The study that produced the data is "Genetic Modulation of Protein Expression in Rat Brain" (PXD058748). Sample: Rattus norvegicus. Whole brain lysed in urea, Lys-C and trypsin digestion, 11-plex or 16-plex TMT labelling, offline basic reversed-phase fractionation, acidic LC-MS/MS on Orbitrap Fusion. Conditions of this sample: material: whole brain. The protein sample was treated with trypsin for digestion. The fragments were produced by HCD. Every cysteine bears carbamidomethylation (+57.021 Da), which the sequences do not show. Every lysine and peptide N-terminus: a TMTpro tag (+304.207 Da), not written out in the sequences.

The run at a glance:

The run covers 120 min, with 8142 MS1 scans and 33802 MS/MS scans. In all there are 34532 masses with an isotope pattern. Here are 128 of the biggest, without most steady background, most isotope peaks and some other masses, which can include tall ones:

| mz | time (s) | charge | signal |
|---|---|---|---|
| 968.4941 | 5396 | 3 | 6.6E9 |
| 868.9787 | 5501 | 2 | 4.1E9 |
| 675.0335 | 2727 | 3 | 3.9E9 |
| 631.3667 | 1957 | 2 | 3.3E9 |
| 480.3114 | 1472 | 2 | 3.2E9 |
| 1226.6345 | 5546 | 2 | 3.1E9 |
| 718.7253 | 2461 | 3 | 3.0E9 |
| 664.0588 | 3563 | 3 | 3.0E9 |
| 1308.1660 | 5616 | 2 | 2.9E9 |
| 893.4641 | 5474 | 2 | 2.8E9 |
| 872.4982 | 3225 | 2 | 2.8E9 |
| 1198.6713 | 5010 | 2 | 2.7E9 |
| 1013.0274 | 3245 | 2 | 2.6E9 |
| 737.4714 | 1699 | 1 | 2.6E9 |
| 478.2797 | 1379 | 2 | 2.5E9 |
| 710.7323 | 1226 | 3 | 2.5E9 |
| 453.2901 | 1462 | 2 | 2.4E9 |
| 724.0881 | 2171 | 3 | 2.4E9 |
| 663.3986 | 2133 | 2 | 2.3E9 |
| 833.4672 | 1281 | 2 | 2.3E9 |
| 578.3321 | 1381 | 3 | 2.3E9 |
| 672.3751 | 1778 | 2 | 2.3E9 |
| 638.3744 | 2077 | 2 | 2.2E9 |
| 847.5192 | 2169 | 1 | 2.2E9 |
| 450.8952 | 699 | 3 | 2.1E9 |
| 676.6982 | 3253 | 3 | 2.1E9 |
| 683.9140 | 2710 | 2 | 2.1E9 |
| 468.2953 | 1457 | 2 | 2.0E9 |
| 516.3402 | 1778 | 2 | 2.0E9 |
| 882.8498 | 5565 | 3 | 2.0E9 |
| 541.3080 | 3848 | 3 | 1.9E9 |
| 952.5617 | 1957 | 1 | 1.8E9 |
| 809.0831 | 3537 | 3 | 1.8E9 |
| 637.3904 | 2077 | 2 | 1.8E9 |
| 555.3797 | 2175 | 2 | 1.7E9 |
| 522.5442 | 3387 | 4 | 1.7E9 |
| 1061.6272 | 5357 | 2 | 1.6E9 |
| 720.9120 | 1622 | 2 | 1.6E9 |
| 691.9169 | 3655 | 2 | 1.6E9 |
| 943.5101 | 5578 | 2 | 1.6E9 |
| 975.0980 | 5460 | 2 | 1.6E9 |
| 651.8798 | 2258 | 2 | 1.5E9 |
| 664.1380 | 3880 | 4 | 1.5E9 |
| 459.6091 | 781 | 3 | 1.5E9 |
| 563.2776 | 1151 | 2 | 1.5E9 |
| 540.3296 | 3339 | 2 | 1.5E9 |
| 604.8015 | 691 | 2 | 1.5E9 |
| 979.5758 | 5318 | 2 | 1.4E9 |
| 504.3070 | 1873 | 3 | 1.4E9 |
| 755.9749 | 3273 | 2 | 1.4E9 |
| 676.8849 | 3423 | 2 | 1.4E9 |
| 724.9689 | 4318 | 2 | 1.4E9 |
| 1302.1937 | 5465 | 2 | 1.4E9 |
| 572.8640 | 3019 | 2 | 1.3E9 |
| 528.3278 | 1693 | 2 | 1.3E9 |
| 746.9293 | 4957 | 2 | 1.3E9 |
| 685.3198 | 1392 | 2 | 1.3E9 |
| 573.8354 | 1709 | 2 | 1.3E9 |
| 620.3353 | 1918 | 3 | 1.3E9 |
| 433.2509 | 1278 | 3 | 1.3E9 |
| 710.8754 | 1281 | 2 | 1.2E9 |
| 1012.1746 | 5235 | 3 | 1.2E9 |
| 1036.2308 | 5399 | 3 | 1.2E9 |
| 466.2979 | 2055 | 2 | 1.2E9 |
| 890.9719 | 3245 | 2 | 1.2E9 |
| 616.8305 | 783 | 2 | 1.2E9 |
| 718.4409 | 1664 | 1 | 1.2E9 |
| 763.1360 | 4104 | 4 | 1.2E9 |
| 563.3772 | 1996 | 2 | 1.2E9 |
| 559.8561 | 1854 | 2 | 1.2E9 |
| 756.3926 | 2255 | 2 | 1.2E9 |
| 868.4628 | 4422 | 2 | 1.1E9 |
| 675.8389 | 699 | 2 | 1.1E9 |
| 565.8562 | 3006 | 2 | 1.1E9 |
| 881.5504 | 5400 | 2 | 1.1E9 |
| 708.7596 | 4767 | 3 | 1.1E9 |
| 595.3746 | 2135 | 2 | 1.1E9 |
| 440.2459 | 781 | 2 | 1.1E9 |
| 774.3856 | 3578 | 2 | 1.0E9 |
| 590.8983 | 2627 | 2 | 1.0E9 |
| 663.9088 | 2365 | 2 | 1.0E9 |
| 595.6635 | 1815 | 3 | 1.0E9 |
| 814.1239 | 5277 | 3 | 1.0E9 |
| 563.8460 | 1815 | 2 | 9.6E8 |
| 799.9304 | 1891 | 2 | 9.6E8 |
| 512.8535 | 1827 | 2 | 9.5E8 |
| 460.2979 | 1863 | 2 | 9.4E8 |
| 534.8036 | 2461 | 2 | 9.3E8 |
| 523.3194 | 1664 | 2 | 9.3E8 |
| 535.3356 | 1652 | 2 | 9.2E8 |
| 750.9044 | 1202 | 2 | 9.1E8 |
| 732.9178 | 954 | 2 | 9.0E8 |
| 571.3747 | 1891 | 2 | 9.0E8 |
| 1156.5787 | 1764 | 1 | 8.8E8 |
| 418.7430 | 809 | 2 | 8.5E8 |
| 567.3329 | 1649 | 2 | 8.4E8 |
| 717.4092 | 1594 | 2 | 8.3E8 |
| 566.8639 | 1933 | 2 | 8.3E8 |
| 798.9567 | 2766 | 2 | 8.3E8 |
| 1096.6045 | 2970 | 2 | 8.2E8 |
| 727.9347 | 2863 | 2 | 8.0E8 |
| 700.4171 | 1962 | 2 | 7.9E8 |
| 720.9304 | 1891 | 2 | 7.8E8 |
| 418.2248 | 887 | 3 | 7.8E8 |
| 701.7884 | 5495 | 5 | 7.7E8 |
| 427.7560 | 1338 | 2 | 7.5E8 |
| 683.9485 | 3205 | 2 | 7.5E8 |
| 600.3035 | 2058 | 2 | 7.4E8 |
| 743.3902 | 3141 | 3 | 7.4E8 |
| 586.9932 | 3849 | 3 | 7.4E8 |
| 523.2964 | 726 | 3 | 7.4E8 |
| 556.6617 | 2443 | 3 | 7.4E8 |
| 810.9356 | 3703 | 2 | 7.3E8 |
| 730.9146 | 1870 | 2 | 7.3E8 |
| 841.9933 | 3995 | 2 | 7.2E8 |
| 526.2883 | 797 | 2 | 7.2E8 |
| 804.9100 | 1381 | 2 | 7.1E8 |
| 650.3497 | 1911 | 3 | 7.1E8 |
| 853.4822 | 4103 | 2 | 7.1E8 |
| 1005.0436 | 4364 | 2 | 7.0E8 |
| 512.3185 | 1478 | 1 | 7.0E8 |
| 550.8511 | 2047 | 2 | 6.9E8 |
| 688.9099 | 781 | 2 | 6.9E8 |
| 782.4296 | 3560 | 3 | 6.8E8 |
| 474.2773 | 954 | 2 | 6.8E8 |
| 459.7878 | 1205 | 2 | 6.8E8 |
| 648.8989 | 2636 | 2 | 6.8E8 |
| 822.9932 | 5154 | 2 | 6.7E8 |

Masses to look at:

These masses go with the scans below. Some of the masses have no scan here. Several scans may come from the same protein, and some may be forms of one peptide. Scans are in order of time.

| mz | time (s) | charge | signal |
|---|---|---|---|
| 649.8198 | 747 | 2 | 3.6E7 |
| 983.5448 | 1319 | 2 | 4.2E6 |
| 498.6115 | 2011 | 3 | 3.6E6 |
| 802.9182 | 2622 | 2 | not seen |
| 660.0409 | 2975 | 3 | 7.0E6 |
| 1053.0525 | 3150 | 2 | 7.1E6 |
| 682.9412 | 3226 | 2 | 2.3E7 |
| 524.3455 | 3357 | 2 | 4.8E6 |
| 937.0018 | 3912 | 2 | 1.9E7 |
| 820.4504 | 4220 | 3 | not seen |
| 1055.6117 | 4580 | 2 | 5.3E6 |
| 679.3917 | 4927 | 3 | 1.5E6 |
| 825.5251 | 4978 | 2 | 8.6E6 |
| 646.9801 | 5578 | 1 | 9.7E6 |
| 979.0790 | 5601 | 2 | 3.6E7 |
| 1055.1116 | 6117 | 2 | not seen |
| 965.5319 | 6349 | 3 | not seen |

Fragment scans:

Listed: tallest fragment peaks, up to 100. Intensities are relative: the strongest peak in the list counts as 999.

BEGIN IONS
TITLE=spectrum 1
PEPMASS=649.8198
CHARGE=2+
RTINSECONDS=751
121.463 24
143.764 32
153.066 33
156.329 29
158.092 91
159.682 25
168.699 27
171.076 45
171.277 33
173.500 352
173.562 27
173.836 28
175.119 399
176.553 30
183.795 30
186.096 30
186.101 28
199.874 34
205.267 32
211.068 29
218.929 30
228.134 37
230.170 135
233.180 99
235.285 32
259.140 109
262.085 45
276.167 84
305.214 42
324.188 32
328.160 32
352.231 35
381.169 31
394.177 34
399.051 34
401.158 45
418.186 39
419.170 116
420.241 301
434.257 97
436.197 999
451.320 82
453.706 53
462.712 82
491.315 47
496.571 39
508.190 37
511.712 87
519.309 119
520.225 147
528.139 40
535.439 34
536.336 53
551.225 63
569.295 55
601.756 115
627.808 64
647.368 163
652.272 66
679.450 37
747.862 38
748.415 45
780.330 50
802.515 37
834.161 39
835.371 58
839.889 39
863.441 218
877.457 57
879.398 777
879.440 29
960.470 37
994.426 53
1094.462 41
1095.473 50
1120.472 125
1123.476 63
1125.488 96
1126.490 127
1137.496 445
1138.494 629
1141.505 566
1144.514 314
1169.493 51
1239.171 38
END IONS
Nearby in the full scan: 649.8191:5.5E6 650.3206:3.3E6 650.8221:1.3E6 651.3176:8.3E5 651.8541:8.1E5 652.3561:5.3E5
Assignments: y1 +R 175.119 | y2 +T 276.167 | y3 +C 436.197 | y4 +D 551.225 | y5 +T 652.272 | y6 +Q 780.330 | y7 +V 879.398 | b1 +D 420.241 | b2 +V 519.309 | b3 +Q 647.368 | b4 +T 748.415 | b5 +D 863.441 | y1-NH3 158.092 | y2-NH3 259.140 | y3-H2O 418.186 | y3-NH3 419.170 | a2 491.315 | VQ internal 228.134 | CT internal 262.085 | cleaved tag 305.214
Suggested sequence: DVQTDCTR
How sure: confident
Source protein: Phosphatidylinositol 4,5-bisphosphate 5-phosphatase A (Inpp5j, Q9JMC1)

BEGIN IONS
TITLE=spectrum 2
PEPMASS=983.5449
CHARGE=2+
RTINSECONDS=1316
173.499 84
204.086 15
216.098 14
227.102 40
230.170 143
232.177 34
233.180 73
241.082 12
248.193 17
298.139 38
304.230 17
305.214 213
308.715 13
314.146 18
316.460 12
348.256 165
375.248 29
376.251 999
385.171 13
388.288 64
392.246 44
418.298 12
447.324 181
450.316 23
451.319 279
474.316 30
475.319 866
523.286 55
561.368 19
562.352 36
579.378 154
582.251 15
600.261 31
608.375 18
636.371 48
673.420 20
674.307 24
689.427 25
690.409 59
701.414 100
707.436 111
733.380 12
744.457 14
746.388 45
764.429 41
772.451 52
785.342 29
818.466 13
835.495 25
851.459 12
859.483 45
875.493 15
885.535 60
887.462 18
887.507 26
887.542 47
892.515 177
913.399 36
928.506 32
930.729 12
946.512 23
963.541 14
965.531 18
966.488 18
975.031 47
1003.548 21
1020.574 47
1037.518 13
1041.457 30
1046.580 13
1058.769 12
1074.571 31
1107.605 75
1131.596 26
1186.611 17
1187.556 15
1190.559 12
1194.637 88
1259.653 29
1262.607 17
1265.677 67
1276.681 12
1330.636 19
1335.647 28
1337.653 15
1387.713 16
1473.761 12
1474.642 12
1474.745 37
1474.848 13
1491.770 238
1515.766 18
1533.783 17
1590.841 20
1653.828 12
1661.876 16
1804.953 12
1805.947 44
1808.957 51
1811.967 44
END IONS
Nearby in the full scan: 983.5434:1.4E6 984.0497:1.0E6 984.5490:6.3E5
Assignments: y1 +K 451.319 | y2 +Q 579.378 | y3 +Q 707.436 | y4 +Q 835.495 | y5 +G 892.515 | y6 +Q 1020.574 | y7 +S 1107.605 | y8 +S 1194.637 | y9 +A 1265.677 | y11 +PE 1491.770 | y11^2 746.388 | y12 +V 1590.841 | b1 +A 376.251 | b2 +V 475.319 | b4 +PE 701.414 | b5 +A 772.451 | b6 +S 859.483 | b7 +S 946.512 | b8 +Q 1074.571 | b9 +G 1131.596 | b10 +Q 1259.653 | b11 +Q 1387.713 | b12 +Q 1515.766 | y2-H2O 561.368 | y2-NH3 562.352 | y3-H2O 689.427 | y3-NH3 690.409 | y4-NH3 818.466 | y5-NH3 875.493 | y6-NH3 1003.548 | y11-H2O 1473.761 | y11-NH3 1474.745 | b7-H2O 928.506 | a1 348.256 | a2 447.324 | a4 673.420 | a5 744.457 | a8 1046.580 | parent-NH3^2 975.031 | SQ internal 216.098 | PE internal 227.102 | PEA internal 298.139 | QGQ internal 314.146 | PEAS internal 385.171 | PEASSQ internal 600.261 | cleaved tag 305.214
Suggested sequence: AVPEASSQGQQQK
How sure: confident
Source protein: Similar to putative RNA methyltransferase (Predicted) (Mrm3, A6HGV3)

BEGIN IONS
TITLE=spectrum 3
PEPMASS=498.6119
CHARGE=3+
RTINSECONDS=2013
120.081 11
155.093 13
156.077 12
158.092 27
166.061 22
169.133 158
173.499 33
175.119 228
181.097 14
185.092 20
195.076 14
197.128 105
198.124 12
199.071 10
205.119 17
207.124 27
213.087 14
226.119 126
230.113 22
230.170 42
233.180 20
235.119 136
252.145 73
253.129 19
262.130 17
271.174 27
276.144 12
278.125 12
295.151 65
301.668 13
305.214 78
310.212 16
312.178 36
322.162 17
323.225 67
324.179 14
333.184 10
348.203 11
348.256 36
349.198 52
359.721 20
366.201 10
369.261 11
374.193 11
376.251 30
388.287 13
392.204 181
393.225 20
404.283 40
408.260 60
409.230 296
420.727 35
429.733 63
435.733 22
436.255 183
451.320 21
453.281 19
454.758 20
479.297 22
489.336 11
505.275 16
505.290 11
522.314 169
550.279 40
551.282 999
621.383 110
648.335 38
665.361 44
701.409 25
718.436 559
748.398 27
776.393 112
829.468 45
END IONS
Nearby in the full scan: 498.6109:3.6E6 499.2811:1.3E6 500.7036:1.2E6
Assignments: y1 +R 175.119 | y2 +H 312.178 | y3 +P 409.230 | y3^2 205.119 | y4 +L 522.314 | y5 +V 621.383 | y6 +P 718.436 | y6^2 359.721 | b1 +M 436.255 | b2 +D 551.282 | b3 +P 648.335 | b4 +Q 776.393 | y1-NH3 158.092 | y2-NH3 295.151 | y3-NH3 392.204 | y4-NH3 505.290 | y6-NH3 701.409 | y7-NH3 829.468 | a1 408.260 | a4 748.398 | PV-CO internal 169.133 | DP-CO internal 185.092 | PV internal 197.128 | PQ-CO internal 198.124 | PH-CO internal 207.124 | DP internal 213.087 | PQ internal 226.119 | PH internal 235.119 | PVL internal 310.212 | LPH internal 348.203 | cleaved tag 305.214
Suggested sequence: MDPQPVLPHR
How sure: confident
Source protein: Roundabout guidance receptor 2 (Robo2, A0ABK0LCL0)

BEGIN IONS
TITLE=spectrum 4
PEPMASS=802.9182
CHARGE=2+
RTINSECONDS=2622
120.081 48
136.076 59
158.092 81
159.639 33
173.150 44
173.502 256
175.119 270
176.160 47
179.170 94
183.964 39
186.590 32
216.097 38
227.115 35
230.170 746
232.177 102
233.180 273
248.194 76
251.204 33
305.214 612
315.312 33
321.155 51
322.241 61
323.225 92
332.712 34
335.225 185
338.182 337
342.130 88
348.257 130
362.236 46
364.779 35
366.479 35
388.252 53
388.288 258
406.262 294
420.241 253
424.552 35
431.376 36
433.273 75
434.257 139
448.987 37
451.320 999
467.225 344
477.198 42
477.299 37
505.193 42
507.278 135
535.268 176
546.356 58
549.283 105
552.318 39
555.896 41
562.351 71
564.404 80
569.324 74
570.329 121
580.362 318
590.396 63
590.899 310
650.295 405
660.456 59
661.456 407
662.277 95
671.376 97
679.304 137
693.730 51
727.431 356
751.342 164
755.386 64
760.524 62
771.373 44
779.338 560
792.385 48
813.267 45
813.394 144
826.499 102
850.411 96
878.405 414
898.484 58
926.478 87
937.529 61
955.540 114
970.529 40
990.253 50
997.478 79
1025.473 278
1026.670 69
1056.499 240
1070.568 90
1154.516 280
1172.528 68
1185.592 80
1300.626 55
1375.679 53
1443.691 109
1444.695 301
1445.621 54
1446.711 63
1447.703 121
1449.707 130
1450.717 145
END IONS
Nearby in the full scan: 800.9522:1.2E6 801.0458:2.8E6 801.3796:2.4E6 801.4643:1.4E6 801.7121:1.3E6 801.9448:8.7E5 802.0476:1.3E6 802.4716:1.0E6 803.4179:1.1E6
Assignments: y1 +K 451.320 | y2 +E 580.362 | y3 +F 727.431 | y4 +V 826.499 | y5 +E 955.540 | y6 +D 1070.568 | y7 +D 1185.592 | b1 +D 420.241 | b2 +D 535.268 | b3 +D 650.295 | b4 +E 779.338 | b5 +V 878.405 | b6 +F 1025.473 | b7 +E 1154.516 | y2-H2O 562.351 | y5-H2O 937.529 | a2 507.278 | a4 751.342 | a5 850.411 | a6 997.478 | imm F 120.081 | cleaved tag 305.214
Suggested sequence: DDDEVFEK
How sure: confident
Source protein: Eukaryotic translation initiation factor 4 gamma 1 (Eif4g1, D3ZU13)
Likely also present: EDYTIPDEYR (2+), giving y1 175.119 | y2 338.182 | y3 467.225 | b2 549.283 | y5 679.304 | y6 792.385 | b4 813.394 | b5 926.478 | y8 1056.499

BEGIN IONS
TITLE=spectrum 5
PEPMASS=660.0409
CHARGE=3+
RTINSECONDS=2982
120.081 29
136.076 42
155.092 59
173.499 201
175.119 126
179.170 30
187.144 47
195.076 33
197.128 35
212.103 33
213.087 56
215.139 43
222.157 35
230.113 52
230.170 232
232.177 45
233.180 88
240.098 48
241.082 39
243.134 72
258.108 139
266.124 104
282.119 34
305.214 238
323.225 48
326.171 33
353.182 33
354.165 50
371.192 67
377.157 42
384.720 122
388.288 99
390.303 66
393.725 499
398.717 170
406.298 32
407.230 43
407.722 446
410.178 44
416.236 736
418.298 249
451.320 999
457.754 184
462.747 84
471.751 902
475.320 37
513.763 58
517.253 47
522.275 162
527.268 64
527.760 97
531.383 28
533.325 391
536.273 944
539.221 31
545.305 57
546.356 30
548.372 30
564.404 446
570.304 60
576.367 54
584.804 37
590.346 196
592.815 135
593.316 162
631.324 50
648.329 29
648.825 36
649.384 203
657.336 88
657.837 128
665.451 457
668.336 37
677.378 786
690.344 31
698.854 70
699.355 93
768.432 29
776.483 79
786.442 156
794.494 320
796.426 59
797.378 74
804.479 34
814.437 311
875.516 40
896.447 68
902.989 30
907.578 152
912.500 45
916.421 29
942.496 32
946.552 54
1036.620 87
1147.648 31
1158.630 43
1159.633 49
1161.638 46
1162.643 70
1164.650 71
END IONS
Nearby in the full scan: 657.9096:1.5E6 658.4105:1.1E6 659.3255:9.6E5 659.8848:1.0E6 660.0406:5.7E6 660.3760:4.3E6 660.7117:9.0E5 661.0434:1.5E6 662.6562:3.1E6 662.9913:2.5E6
Assignments: y1 +K 451.320 | y2 +L 564.404 | y3 +T 665.451 | y4 +E 794.494 | y5 +L 907.578 | y6 +E 1036.620 | b1 +L 418.298 | b2 +D 533.325 | b3 +G 590.346 | b4 +S 677.378 | b5 +H 814.437 | b5^2 407.722 | b6 +Q 942.496 | b6^2 471.751 | b7^2 +E 536.273 | b8^2 +L 592.815 | b9^2 +E 657.336 | y4-H2O 776.483 | y7-NH3 1147.648 | b5-H2O 796.426 | b5-H2O^2 398.717 | b6-H2O^2 462.747 | b7-H2O^2 527.268 | b7-NH3^2 527.760 | b9-H2O^2 648.329 | b9-NH3^2 648.825 | b10-H2O^2 698.854 | a1 390.303 | a4 649.384 | a5 786.442 | TL-CO internal 187.144 | TL-H2O internal 197.128 | TL internal 215.139 | QE-CO internal 230.113 | QE-H2O internal 240.098 | EL internal 243.134 | QE internal 258.108 | HQ internal 266.124 | GSH internal 282.119 | QEL-H2O internal 353.182 | QEL internal 371.192 | GSHQ internal 410.178 | cleaved tag 305.214 | b8^2 M+1 593.316 | b9^2 M+1 657.837 | b10-H2O^2 M+1 699.355
Suggested sequence: LDGSHQELETLK
How sure: confident
Source protein: Outer kinetochore KNL1 complex subunit ZWINT (Zwint, Q8VIL3)

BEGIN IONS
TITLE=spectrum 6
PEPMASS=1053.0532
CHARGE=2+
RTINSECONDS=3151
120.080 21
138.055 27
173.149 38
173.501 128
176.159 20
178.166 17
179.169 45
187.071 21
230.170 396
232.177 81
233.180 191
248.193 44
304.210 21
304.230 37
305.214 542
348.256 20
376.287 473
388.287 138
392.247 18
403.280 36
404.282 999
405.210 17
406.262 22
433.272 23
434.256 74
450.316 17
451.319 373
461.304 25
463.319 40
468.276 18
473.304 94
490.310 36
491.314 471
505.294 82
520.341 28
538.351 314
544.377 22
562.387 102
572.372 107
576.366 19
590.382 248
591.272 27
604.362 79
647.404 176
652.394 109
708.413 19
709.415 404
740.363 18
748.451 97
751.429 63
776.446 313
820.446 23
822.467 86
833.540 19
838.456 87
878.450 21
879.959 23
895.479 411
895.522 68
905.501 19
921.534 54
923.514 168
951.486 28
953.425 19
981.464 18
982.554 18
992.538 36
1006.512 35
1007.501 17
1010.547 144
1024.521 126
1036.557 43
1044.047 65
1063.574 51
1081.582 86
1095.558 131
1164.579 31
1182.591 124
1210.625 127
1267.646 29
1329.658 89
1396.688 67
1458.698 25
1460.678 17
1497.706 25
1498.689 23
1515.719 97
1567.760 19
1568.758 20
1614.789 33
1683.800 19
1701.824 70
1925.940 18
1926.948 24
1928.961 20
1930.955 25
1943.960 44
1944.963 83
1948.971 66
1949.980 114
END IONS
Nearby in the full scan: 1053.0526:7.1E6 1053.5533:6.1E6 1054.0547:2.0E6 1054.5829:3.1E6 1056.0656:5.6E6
Assignments: y1 +K 451.319 | y2 +S 538.351 | y3 +N 652.394 | y4 +G 709.415 | y5 +E 838.456 | y6 +G 895.479 | y7 +E 1024.521 | y8 +A 1095.558 | y9 +S 1182.591 | y10 +F 1329.658 | y11 +E 1458.698 | y12 +G 1515.719 | y13 +V 1614.789 | y14 +S 1701.824 | b1 +V 404.282 | b2 +S 491.314 | b3 +V 590.382 | b4 +G 647.404 | b5 +E 776.446 | b6 +F 923.514 | b7 +S 1010.547 | b8 +A 1081.582 | b9 +E 1210.625 | b10 +G 1267.646 | b11 +E 1396.688 | b13 +GN 1567.760 | y2-H2O 520.341 | y5-H2O 820.446 | y6-NH3 878.450 | y7-H2O 1006.512 | y7-NH3 1007.501 | y9-H2O 1164.579 | y12-H2O 1497.706 | y12-NH3 1498.689 | y14-H2O 1683.800 | b2-H2O 473.304 | b3-H2O 572.372 | b6-H2O 905.501 | b7-H2O 992.538 | b8-H2O 1063.574 | a1 376.287 | a2 463.319 | a3 562.387 | a5 748.451 | a6 895.522 | a7 982.554 | parent-H2O^2 1044.047 | GE internal 187.071 | imm F 120.080 | cleaved tag 305.214 | b13 M+1 1568.758
Suggested sequence: VSVGEFSAEGEGNSK
How sure: confident
Source protein: Double-stranded RNA-binding protein Staufen homolog 2 (Stau2, Q68SB1)

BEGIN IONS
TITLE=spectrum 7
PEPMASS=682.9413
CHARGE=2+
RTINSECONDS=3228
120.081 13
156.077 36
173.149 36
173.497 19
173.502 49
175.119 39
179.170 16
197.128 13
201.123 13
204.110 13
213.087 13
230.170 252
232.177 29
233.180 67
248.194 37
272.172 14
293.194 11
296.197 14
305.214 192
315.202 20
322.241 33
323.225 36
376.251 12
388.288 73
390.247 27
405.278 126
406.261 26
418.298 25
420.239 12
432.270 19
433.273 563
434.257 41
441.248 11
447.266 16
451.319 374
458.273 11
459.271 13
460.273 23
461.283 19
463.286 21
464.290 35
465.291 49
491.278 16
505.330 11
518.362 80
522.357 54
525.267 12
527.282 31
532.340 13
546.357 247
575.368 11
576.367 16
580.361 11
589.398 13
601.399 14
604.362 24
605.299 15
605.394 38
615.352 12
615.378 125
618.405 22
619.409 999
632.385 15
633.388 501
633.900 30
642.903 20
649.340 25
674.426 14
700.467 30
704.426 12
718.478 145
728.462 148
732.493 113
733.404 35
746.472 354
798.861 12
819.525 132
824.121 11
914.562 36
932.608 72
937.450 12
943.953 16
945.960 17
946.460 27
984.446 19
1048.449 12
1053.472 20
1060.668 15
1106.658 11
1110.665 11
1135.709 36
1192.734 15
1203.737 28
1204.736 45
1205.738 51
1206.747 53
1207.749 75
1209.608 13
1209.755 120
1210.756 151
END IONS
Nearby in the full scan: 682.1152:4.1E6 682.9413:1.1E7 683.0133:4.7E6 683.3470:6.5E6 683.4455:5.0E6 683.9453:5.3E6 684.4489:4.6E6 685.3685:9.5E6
Assignments: y1 +K 451.319 | y2 +A 522.357 | y3 +P 619.409 | y4 +L 732.493 | y5 +S 819.525 | y6 +I 932.608 | b1 +Q 433.273 | b2 +I 546.357 | b3 +S 633.388 | b4 +L 746.472 | b6 +PA 914.562 | y2-NH3 505.330 | y3-H2O 601.399 | b3-H2O 615.378 | b4-H2O 728.462 | a1 405.278 | a2 518.362 | a3 605.394 | a4 718.478 | parent-NH3^2 674.426 | IS internal 201.123 | cleaved tag 305.214
Suggested sequence: QISLPAK
How sure: confident
Source protein: Mitochondrial glutamate carrier 1 (Slc25a22, A0A0G2K5L2)

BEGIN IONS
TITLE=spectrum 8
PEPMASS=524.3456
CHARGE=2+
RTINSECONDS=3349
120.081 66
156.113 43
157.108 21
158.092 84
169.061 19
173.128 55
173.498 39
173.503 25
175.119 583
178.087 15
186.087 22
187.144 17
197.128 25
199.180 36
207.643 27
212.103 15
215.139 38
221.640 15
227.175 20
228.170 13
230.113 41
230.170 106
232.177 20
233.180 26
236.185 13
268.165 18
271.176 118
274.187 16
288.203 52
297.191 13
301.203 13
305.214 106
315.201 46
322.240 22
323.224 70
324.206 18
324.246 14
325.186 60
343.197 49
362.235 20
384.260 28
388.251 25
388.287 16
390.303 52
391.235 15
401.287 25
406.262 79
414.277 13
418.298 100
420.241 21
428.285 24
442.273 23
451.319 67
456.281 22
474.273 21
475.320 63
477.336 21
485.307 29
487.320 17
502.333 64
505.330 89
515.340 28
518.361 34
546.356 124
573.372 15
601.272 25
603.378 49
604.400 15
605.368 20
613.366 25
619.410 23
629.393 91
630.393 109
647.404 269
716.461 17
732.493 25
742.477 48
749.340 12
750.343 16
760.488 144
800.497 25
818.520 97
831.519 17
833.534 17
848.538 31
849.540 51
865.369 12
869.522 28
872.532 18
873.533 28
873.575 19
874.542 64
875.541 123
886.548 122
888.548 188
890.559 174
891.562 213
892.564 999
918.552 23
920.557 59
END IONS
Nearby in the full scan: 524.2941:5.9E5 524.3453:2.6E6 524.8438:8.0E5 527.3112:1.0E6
Assignments: y1 +R 175.119 | y2 +L 288.203 | y3 +L 401.287 | y4 +T 502.333 | y5 +A 573.372 | y6 +G 630.393 | b1 +L 418.298 | b2 +G 475.320 | b3 +A 546.356 | b4 +T 647.404 | b5 +L 760.488 | b6 +L 873.575 | y1-H2O 157.108 | y1-NH3 158.092 | y2-NH3 271.176 | y3-NH3 384.260 | y4-NH3 485.307 | y6-NH3 613.366 | b4-H2O 629.393 | b5-H2O 742.477 | a1 390.303 | a3 518.361 | a4 619.410 | a5 732.493 | parent-H2O^2 515.340 | GAT-H2O internal 212.103 | GAT internal 230.113 | GATL internal 343.197 | cleaved tag 305.214
Suggested sequence: LGATLLR
How sure: leaning
Could also be: IGATILR (doubtful)
The I/L forms fit the peaks equally well.
Source protein: Mitochondrial glutamate carrier 1 (Slc25a22, A0A0G2K5L2) (or a close relative)

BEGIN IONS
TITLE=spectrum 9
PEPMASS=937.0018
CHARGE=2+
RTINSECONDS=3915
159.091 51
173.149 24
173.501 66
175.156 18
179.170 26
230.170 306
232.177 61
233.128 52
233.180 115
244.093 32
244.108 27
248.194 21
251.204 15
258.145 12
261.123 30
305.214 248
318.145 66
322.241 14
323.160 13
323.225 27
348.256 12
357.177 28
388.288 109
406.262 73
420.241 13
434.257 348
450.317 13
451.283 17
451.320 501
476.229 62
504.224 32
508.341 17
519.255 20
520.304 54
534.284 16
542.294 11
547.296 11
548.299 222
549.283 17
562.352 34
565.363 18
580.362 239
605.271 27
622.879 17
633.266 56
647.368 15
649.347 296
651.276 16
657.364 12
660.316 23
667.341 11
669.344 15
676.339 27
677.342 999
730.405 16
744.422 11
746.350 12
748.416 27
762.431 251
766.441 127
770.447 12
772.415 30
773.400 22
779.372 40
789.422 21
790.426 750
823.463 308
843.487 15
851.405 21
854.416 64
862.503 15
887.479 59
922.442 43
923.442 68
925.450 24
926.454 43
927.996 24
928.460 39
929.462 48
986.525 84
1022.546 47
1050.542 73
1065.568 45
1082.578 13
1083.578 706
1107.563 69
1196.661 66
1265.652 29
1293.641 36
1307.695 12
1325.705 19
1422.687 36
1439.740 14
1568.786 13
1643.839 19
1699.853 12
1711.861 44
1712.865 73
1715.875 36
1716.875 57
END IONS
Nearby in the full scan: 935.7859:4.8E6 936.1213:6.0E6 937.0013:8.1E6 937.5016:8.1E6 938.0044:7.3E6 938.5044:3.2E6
Assignments: y1 +K 451.320 | y2 +E 580.362 | y3 +W 766.441 | y4 +G 823.463 | y5 +Y 986.525 | y6 +P 1083.578 | y6^2 542.294 | y7 +L 1196.661 | y8 +E 1325.705 | y9 +N 1439.740 | b1 +E 434.257 | b2 +N 548.299 | b3 +E 677.342 | b4 +L 790.426 | b5 +P 887.479 | b6 +Y 1050.542 | b7 +G 1107.563 | b8 +W 1293.641 | b9 +E 1422.687 | y2-H2O 562.352 | y6-H2O 1065.568 | y8-H2O 1307.695 | b3-NH3 660.316 | b4-H2O 772.415 | b4-NH3 773.400 | a1 406.262 | a2 520.304 | a3 649.347 | a4 762.431 | a6 1022.546 | a8 1265.652 | parent-H2O^2 927.996 | PY-CO internal 233.128 | NE internal 244.093 | GW internal 244.108 | PY internal 261.123 | PYG internal 318.145 | NEL internal 357.177 | PYGW internal 504.224 | PYGWE internal 633.266 | imm W 159.091 | cleaved tag 305.214
Suggested sequence: ENELPYGWEK
How sure: confident
Source protein: Membrane-associated guanylate kinase, WW and PDZ domain-containing protein 2 (Magi2, O88382)

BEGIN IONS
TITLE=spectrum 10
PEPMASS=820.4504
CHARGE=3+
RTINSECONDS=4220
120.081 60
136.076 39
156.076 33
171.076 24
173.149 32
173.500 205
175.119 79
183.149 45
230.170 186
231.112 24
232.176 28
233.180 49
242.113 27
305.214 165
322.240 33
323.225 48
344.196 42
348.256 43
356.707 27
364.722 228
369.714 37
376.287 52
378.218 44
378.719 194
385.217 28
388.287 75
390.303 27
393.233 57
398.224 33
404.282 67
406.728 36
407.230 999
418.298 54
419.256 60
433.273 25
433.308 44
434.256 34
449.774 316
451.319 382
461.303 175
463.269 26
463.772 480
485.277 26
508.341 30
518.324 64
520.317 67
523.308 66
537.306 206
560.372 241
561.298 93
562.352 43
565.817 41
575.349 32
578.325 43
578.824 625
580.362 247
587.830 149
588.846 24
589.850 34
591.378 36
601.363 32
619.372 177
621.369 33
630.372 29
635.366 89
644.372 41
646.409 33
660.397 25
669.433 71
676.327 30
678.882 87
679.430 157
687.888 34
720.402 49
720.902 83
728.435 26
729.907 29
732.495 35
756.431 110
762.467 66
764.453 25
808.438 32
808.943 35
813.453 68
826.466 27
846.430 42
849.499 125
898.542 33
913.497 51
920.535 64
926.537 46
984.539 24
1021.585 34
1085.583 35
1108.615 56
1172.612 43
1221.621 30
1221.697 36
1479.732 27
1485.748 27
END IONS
Assignments: y1 +K 451.319 | y2 +E 580.362 | y3 +V 679.430 | y4 +M[Oxidation] 826.466 | y5 +S 913.497 | y6 +A 984.539 | y7 +T 1085.583 | y8 +S 1172.612 | b1 +V 404.282 | b2 +N 518.324 | b3 +T 619.372 | b4 +H 756.431 | b4^2 378.719 | b5 +G 813.453 | b5^2 407.230 | b6 +I 926.537 | b6^2 463.772 | b7^2 +F 537.306 | b8^2 +T 587.830 | b9^2 +I 644.372 | b10^2 +S 687.888 | y1-H2O 433.308 | y2-H2O 562.352 | y4-CH4SO 762.467 | y5-CH4SO 849.499 | y6-CH4SO 920.535 | y7-CH4SO 1021.585 | y8-CH4SO 1108.615 | y9-CH4SO 1221.697 | b3-H2O 601.363 | b4-H2O^2 369.714 | b5-H2O^2 398.224 | b8-H2O^2 578.824 | b9-H2O^2 635.366 | b10-H2O^2 678.882 | b13-H2O^2 808.438 | a1 376.287 | a3 591.378 | a4 728.435 | a6 898.542 | imm F 120.081 | cleaved tag 305.214 | b13-H2O^2 M+1 808.943
Suggested sequence: VNTHGIFTISTASM[Oxidation]VEK
How sure: confident
Source protein: Heat shock protein 105 kDa (Hsph1, Q66HA8)

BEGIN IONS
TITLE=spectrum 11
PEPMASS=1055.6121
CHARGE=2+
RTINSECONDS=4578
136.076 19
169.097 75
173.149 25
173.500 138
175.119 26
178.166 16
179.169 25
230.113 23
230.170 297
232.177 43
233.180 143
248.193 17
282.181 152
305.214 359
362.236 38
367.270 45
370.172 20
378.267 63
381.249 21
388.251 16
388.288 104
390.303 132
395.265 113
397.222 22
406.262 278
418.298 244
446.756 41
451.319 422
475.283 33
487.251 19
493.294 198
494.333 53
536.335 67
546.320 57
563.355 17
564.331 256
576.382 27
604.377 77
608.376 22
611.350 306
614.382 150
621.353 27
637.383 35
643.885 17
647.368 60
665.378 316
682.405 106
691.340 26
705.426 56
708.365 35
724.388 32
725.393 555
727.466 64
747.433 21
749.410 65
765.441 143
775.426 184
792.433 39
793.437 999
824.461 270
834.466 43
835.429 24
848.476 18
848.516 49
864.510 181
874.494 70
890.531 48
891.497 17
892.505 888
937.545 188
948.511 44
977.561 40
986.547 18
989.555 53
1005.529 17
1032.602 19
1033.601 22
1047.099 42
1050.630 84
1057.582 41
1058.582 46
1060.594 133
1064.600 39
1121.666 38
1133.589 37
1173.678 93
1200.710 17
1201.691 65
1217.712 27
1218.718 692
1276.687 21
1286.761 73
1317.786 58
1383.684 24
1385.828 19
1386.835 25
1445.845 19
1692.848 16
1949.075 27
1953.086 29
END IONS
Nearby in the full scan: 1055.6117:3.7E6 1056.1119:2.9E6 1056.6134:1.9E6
Assignments: y1 +K 451.319 | y2 +C 611.350 | y3 +N 725.393 | y4 +V 824.461 | y5 +L 937.545 | y6 +L 1050.630 | y7 +A 1121.666 | y8 +P 1218.718 | y9 +V 1317.786 | y10 +Q 1445.845 | b1 +T 406.262 | b2 +S 493.294 | b3 +A 564.331 | b4 +T 665.378 | b5 +Q 793.437 | b6 +V 892.505 | b7 +P 989.555 | b8 +A 1060.594 | b9 +L 1173.678 | b10 +L 1286.761 | b11 +V 1385.828 | y3-NH3 708.365 | y6-NH3 1033.601 | y8-NH3 1201.691 | y11-NH3^2 765.441 | b2-H2O 475.283 | b3-H2O 546.320 | b4-H2O 647.368 | b5-H2O 775.426 | b6-H2O 874.494 | a1 378.267 | a3 536.335 | a4 637.383 | a6 864.510 | a8 1032.602 | parent-NH3^2 1047.099 | PA internal 169.097 | TQ internal 230.113 | PAL internal 282.181 | VPAL internal 381.249 | PALL internal 395.265 | PALLV internal 494.333 | PALLVN internal 608.376 | cleaved tag 305.214 | b11 M+1 1386.835
Suggested sequence: TSATQVPALLVNCK
How sure: confident
Source protein: Nuclear receptor interacting protein 2 (Nrip2, A0A8I6APM8)

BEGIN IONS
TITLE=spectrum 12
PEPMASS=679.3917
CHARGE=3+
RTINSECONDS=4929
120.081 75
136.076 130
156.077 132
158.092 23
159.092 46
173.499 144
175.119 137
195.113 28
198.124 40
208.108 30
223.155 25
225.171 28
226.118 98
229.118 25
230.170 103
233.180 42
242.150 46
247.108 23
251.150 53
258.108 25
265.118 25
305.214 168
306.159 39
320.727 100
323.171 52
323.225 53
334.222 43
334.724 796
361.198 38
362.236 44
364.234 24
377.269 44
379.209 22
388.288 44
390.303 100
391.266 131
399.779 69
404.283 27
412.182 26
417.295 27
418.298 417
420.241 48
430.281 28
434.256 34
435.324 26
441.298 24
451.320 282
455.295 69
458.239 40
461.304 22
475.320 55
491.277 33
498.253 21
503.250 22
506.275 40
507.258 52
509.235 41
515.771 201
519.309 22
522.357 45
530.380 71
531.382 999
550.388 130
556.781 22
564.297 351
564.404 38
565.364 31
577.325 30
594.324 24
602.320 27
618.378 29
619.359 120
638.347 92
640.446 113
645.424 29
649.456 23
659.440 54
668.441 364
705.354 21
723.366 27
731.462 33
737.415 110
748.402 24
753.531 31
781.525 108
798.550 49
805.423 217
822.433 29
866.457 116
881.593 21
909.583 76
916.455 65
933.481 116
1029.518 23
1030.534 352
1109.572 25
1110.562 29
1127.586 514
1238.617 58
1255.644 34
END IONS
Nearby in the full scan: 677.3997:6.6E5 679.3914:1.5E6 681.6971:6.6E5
Assignments: y1 +R 175.119 | y2 +M 306.159 | y4 +TV 506.275 | y5 +L 619.359 | y6 +E 748.402 | y7 +G 805.423 | y8 +Q 933.481 | y9 +P 1030.534 | y9^2 515.771 | y10 +P 1127.586 | y10^2 564.297 | y11 +Q 1255.644 | b1 +I 418.298 | b2 +L 531.382 | b3 +H 668.441 | b3^2 334.724 | b4 +L 781.525 | b4^2 391.266 | b5 +Q 909.583 | b5^2 455.295 | y1-NH3 158.092 | y8-NH3 916.455 | y8-H2O^2 458.239 | y9-NH3^2 507.258 | y10-H2O 1109.572 | y10-NH3 1110.562 | y11-NH3 1238.617 | a1 390.303 | a3 640.446 | a4 753.531 | a5 881.593 | PP internal 195.113 | QP-CO internal 198.124 | LH-CO internal 223.155 | QP internal 226.118 | LQ internal 242.150 | LH internal 251.150 | QPP internal 323.171 | LHL internal 364.234 | HLQ internal 379.209 | PQGE internal 412.182 | PPQGE internal 509.235 | cleaved tag 305.214
Suggested sequence: ILHLQPPQGELTVMR
How sure: confident
Source protein: AP-4 complex subunit mu-1 (Ap4m1, Q2PWT8)

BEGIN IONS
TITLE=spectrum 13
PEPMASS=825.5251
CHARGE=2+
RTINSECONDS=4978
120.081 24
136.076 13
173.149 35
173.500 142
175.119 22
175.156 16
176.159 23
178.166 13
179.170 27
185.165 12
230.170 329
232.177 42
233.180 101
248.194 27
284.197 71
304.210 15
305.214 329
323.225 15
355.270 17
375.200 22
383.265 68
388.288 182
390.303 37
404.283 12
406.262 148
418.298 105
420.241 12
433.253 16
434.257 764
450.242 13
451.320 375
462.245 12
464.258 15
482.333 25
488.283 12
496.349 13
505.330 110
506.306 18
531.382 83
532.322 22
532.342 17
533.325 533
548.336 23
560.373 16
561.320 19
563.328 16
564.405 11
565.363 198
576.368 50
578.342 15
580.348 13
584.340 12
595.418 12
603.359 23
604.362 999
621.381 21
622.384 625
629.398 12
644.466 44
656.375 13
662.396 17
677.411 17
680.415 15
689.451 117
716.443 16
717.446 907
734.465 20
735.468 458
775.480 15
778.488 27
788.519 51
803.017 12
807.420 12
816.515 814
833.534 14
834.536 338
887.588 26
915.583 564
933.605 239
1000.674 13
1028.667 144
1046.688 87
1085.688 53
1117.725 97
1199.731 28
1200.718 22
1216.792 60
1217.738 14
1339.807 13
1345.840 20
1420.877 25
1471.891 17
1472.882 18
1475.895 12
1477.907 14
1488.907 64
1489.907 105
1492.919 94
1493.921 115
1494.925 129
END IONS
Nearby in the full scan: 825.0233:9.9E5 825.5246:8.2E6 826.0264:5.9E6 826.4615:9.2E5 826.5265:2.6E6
Assignments: y1 +K 451.320 | y2 +N 565.363 | y3 +G 622.384 | y4 +L 735.468 | y5 +V 834.536 | y6 +V 933.605 | y7 +I 1046.688 | y8 +A 1117.725 | y9 +V 1216.792 | b1 +E 434.257 | b2 +V 533.325 | b3 +A 604.362 | b4 +I 717.446 | b5 +V 816.515 | b6 +V 915.583 | b7 +L 1028.667 | b8 +G 1085.688 | b9 +N 1199.731 | y2-NH3 548.336 | a1 406.262 | a2 505.330 | a3 576.368 | a4 689.451 | a5 788.519 | a6 887.588 | a7 1000.674 | VAI internal 284.197 | VAIV internal 383.265 | cleaved tag 305.214
Suggested sequence: EVAIVVLGNK
How sure: confident
Source protein: NFKB inhibitor interacting Ras-like 1 (Nkiras1, A0A8I6APQ3)

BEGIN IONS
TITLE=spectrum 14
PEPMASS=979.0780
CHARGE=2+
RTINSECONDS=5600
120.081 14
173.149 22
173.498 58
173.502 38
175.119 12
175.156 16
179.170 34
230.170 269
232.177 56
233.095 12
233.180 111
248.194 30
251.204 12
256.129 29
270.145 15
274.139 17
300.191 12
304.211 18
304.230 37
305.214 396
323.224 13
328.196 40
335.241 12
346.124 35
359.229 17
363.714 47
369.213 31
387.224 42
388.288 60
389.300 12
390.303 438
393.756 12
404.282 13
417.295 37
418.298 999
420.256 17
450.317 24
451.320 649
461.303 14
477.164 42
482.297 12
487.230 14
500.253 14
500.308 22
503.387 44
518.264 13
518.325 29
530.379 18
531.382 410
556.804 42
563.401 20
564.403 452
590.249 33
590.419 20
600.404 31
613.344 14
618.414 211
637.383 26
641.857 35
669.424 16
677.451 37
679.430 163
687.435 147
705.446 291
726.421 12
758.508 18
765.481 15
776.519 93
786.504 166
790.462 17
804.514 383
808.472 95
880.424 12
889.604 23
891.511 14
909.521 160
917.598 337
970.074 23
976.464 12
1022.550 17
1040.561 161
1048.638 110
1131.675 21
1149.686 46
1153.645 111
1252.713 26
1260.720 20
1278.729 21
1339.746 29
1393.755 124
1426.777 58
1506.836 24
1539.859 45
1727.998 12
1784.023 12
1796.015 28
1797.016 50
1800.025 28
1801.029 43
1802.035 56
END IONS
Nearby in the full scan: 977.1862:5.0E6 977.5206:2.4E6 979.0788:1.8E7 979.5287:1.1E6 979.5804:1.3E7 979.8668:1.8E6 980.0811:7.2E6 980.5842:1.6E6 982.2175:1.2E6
Assignments: y1 +K 451.320 | y2 +I 564.403 | y3 +D 679.430 | y4 +E 808.472 | y5 +T 909.521 | y6 +M 1040.561 | y7 +I 1153.645 | y8 +V 1252.713 | y9 +S 1339.746 | y10 +S 1426.777 | y11 +I 1539.859 | b1 +I 418.298 | b2 +I 531.382 | b3 +S 618.414 | b4 +S 705.446 | b5 +V 804.514 | b6 +I 917.598 | b7 +M 1048.638 | b8 +T 1149.686 | b9 +E 1278.729 | b10 +D 1393.755 | b11 +I 1506.836 | y4-H2O 790.462 | y5-H2O 891.511 | y6-H2O 1022.550 | b3-H2O 600.404 | b4-H2O 687.435 | b5-H2O 786.504 | b8-H2O 1131.675 | b9-H2O 1260.720 | a1 390.303 | a2 503.387 | a3 590.419 | a4 677.451 | a5 776.519 | a6 889.604 | parent-H2O^2 970.074 | MT internal 233.095 | SSV-H2O internal 256.129 | SSV internal 274.139 | SVI internal 300.191 | TED internal 346.124 | ISSV internal 387.224 | MTED internal 477.164 | cleaved tag 305.214
Suggested sequence: IISSVIMTEDIK
How sure: confident
Source protein: Eukaryotic translation initiation factor 4 gamma 1 (Eif4g1, D3ZU13)

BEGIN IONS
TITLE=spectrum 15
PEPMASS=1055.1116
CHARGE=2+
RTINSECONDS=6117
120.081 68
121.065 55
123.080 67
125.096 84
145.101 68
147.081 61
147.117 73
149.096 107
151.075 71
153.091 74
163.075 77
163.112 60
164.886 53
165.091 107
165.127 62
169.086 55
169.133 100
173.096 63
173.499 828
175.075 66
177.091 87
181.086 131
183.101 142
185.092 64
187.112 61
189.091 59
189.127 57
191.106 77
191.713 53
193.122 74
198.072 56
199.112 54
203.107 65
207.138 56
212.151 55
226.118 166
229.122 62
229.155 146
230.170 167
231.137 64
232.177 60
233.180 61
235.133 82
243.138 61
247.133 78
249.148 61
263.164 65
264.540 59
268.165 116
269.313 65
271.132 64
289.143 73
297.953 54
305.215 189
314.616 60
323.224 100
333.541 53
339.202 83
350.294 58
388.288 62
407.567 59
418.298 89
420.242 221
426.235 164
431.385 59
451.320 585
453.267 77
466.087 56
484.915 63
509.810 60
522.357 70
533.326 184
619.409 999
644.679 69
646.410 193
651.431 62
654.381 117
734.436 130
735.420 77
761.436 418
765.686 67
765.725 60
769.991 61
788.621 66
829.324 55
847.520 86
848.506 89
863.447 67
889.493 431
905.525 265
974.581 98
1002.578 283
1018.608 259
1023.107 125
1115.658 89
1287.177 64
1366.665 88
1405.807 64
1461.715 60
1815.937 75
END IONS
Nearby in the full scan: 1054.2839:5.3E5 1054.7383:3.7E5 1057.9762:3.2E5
Assignments: y1 +K 451.320 | y2 +A 522.357 | y3 +P 619.409 | y4 +D 734.436 | y5 +L 847.520 | b1 +D 420.242 | b2 +L 533.326 | b3 +L 646.410 | b4 +D 761.436 | b5 +Q 889.493 | b6 +I 1002.578 | b7 +L 1115.658 | a6 974.581 | parent-CH4SO^2 1023.107 | cleaved tag 305.215
Suggested sequence: DLLDQILM[Oxidation]LDPAK
How sure: confident
Source protein: Serine/threonine-protein kinase PRP4 homolog (Prp4k, Q5RKH1)

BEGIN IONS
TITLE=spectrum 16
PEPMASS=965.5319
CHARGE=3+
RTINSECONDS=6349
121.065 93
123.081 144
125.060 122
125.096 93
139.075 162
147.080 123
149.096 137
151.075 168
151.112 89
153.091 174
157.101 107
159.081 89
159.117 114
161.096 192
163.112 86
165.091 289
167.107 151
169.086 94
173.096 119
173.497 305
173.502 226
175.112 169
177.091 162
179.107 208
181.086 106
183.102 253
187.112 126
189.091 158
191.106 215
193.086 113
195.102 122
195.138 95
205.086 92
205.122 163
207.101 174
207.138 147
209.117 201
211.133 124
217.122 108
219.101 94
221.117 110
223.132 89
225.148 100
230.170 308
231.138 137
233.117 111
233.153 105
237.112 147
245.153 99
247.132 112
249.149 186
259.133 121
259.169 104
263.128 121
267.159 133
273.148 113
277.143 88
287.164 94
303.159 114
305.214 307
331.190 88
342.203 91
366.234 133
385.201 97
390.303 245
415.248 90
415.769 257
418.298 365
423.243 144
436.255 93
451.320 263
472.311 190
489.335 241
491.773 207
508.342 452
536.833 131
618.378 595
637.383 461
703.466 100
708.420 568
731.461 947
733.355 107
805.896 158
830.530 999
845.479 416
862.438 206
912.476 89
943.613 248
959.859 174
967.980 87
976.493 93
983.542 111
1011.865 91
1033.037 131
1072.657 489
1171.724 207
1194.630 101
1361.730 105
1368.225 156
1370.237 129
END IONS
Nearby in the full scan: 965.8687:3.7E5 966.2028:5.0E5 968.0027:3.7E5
Assignments: y1 +K 451.320 | y2 +G 508.342 | y3 +E 637.383 | y4 +A 708.420 | y5 +H 845.479 | y5^2 423.243 | y6^2 +H 491.773 | y11^2 805.896 | y12^2 +L 862.438 | y14^2 +EV 976.493 | y15^2 +I 1033.037 | b1 +L 418.298 | b2 +A 489.335 | b3 +E 618.378 | b4 +L 731.461 | b5 +V 830.530 | b6 +I 943.613 | b7 +E 1072.657 | b8 +V 1171.724 | y10-NH3^2 733.355 | y14-NH3^2 967.980 | y18-H2O^2 1194.630 | a1 390.303 | a4 703.466 | parent-NH3^3 959.859 | ELV internal 342.203 | cleaved tag 305.214
Suggested sequence: LAELVIEVLQQNEEHHAEGK
How sure: confident
Source protein: a variant or close relative of Calcium-dependent secretion activator 1 (Cadps, Q62717)

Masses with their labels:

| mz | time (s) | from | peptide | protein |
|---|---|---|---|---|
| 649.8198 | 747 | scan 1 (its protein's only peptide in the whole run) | DVQTDCTR | Inpp5j (rests on one peptide) |
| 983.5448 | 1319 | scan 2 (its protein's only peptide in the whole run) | AVPEASSQGQQQK | Mrm3 (rests on one peptide) |
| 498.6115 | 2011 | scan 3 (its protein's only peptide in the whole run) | MDPQPVLPHR | Robo2 (rests on one peptide) |
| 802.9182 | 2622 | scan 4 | DDDEVFEK | Eif4g1 |
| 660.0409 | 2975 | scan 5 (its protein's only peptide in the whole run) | LDGSHQELETLK | Zwint (rests on one peptide) |
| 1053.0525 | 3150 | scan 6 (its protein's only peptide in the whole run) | VSVGEFSAEGEGNSK | Stau2 (rests on one peptide) |
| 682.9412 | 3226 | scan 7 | QISLPAK | Slc25a22 |
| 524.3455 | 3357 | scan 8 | LGATLLR (I or L uncertain) | Slc25a22 (or a close relative) |
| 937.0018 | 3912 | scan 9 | ENELPYGWEK | Magi2 |
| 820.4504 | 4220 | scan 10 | VNTHGIFTISTASM[Oxidation]VEK | Hsph1 |
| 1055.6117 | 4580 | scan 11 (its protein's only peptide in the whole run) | TSATQVPALLVNCK | Nrip2 (rests on one peptide) |
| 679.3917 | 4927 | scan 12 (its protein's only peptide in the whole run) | ILHLQPPQGELTVMR | Ap4m1 (rests on one peptide) |
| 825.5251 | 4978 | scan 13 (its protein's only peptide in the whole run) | EVAIVVLGNK | Nkiras1 (rests on one peptide) |
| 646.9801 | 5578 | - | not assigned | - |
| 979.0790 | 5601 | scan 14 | IISSVIMTEDIK | Eif4g1 |
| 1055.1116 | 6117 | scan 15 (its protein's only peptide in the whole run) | DLLDQILM[Oxidation]LDPAK | Prp4k (rests on one peptide) |
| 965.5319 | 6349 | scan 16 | LAELVIEVLQQNEEHHAEGK | a variant or close relative of Cadps |

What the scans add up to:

- Scans 4 and 14: 2 peptides of Eukaryotic translation initiation factor 4 gamma 1 (Eif4g1, D3ZU13). These scans cover residues 718-729 and 859-866 of its 1599 residues.
- Scans 7 and 8: 2 peptides of Mitochondrial glutamate carrier 1 (Slc25a22, A0A0G2K5L2). These scans cover residues 5-11 and 190-196 of its 323 residues. 1 of the peptides could also come from a close relative.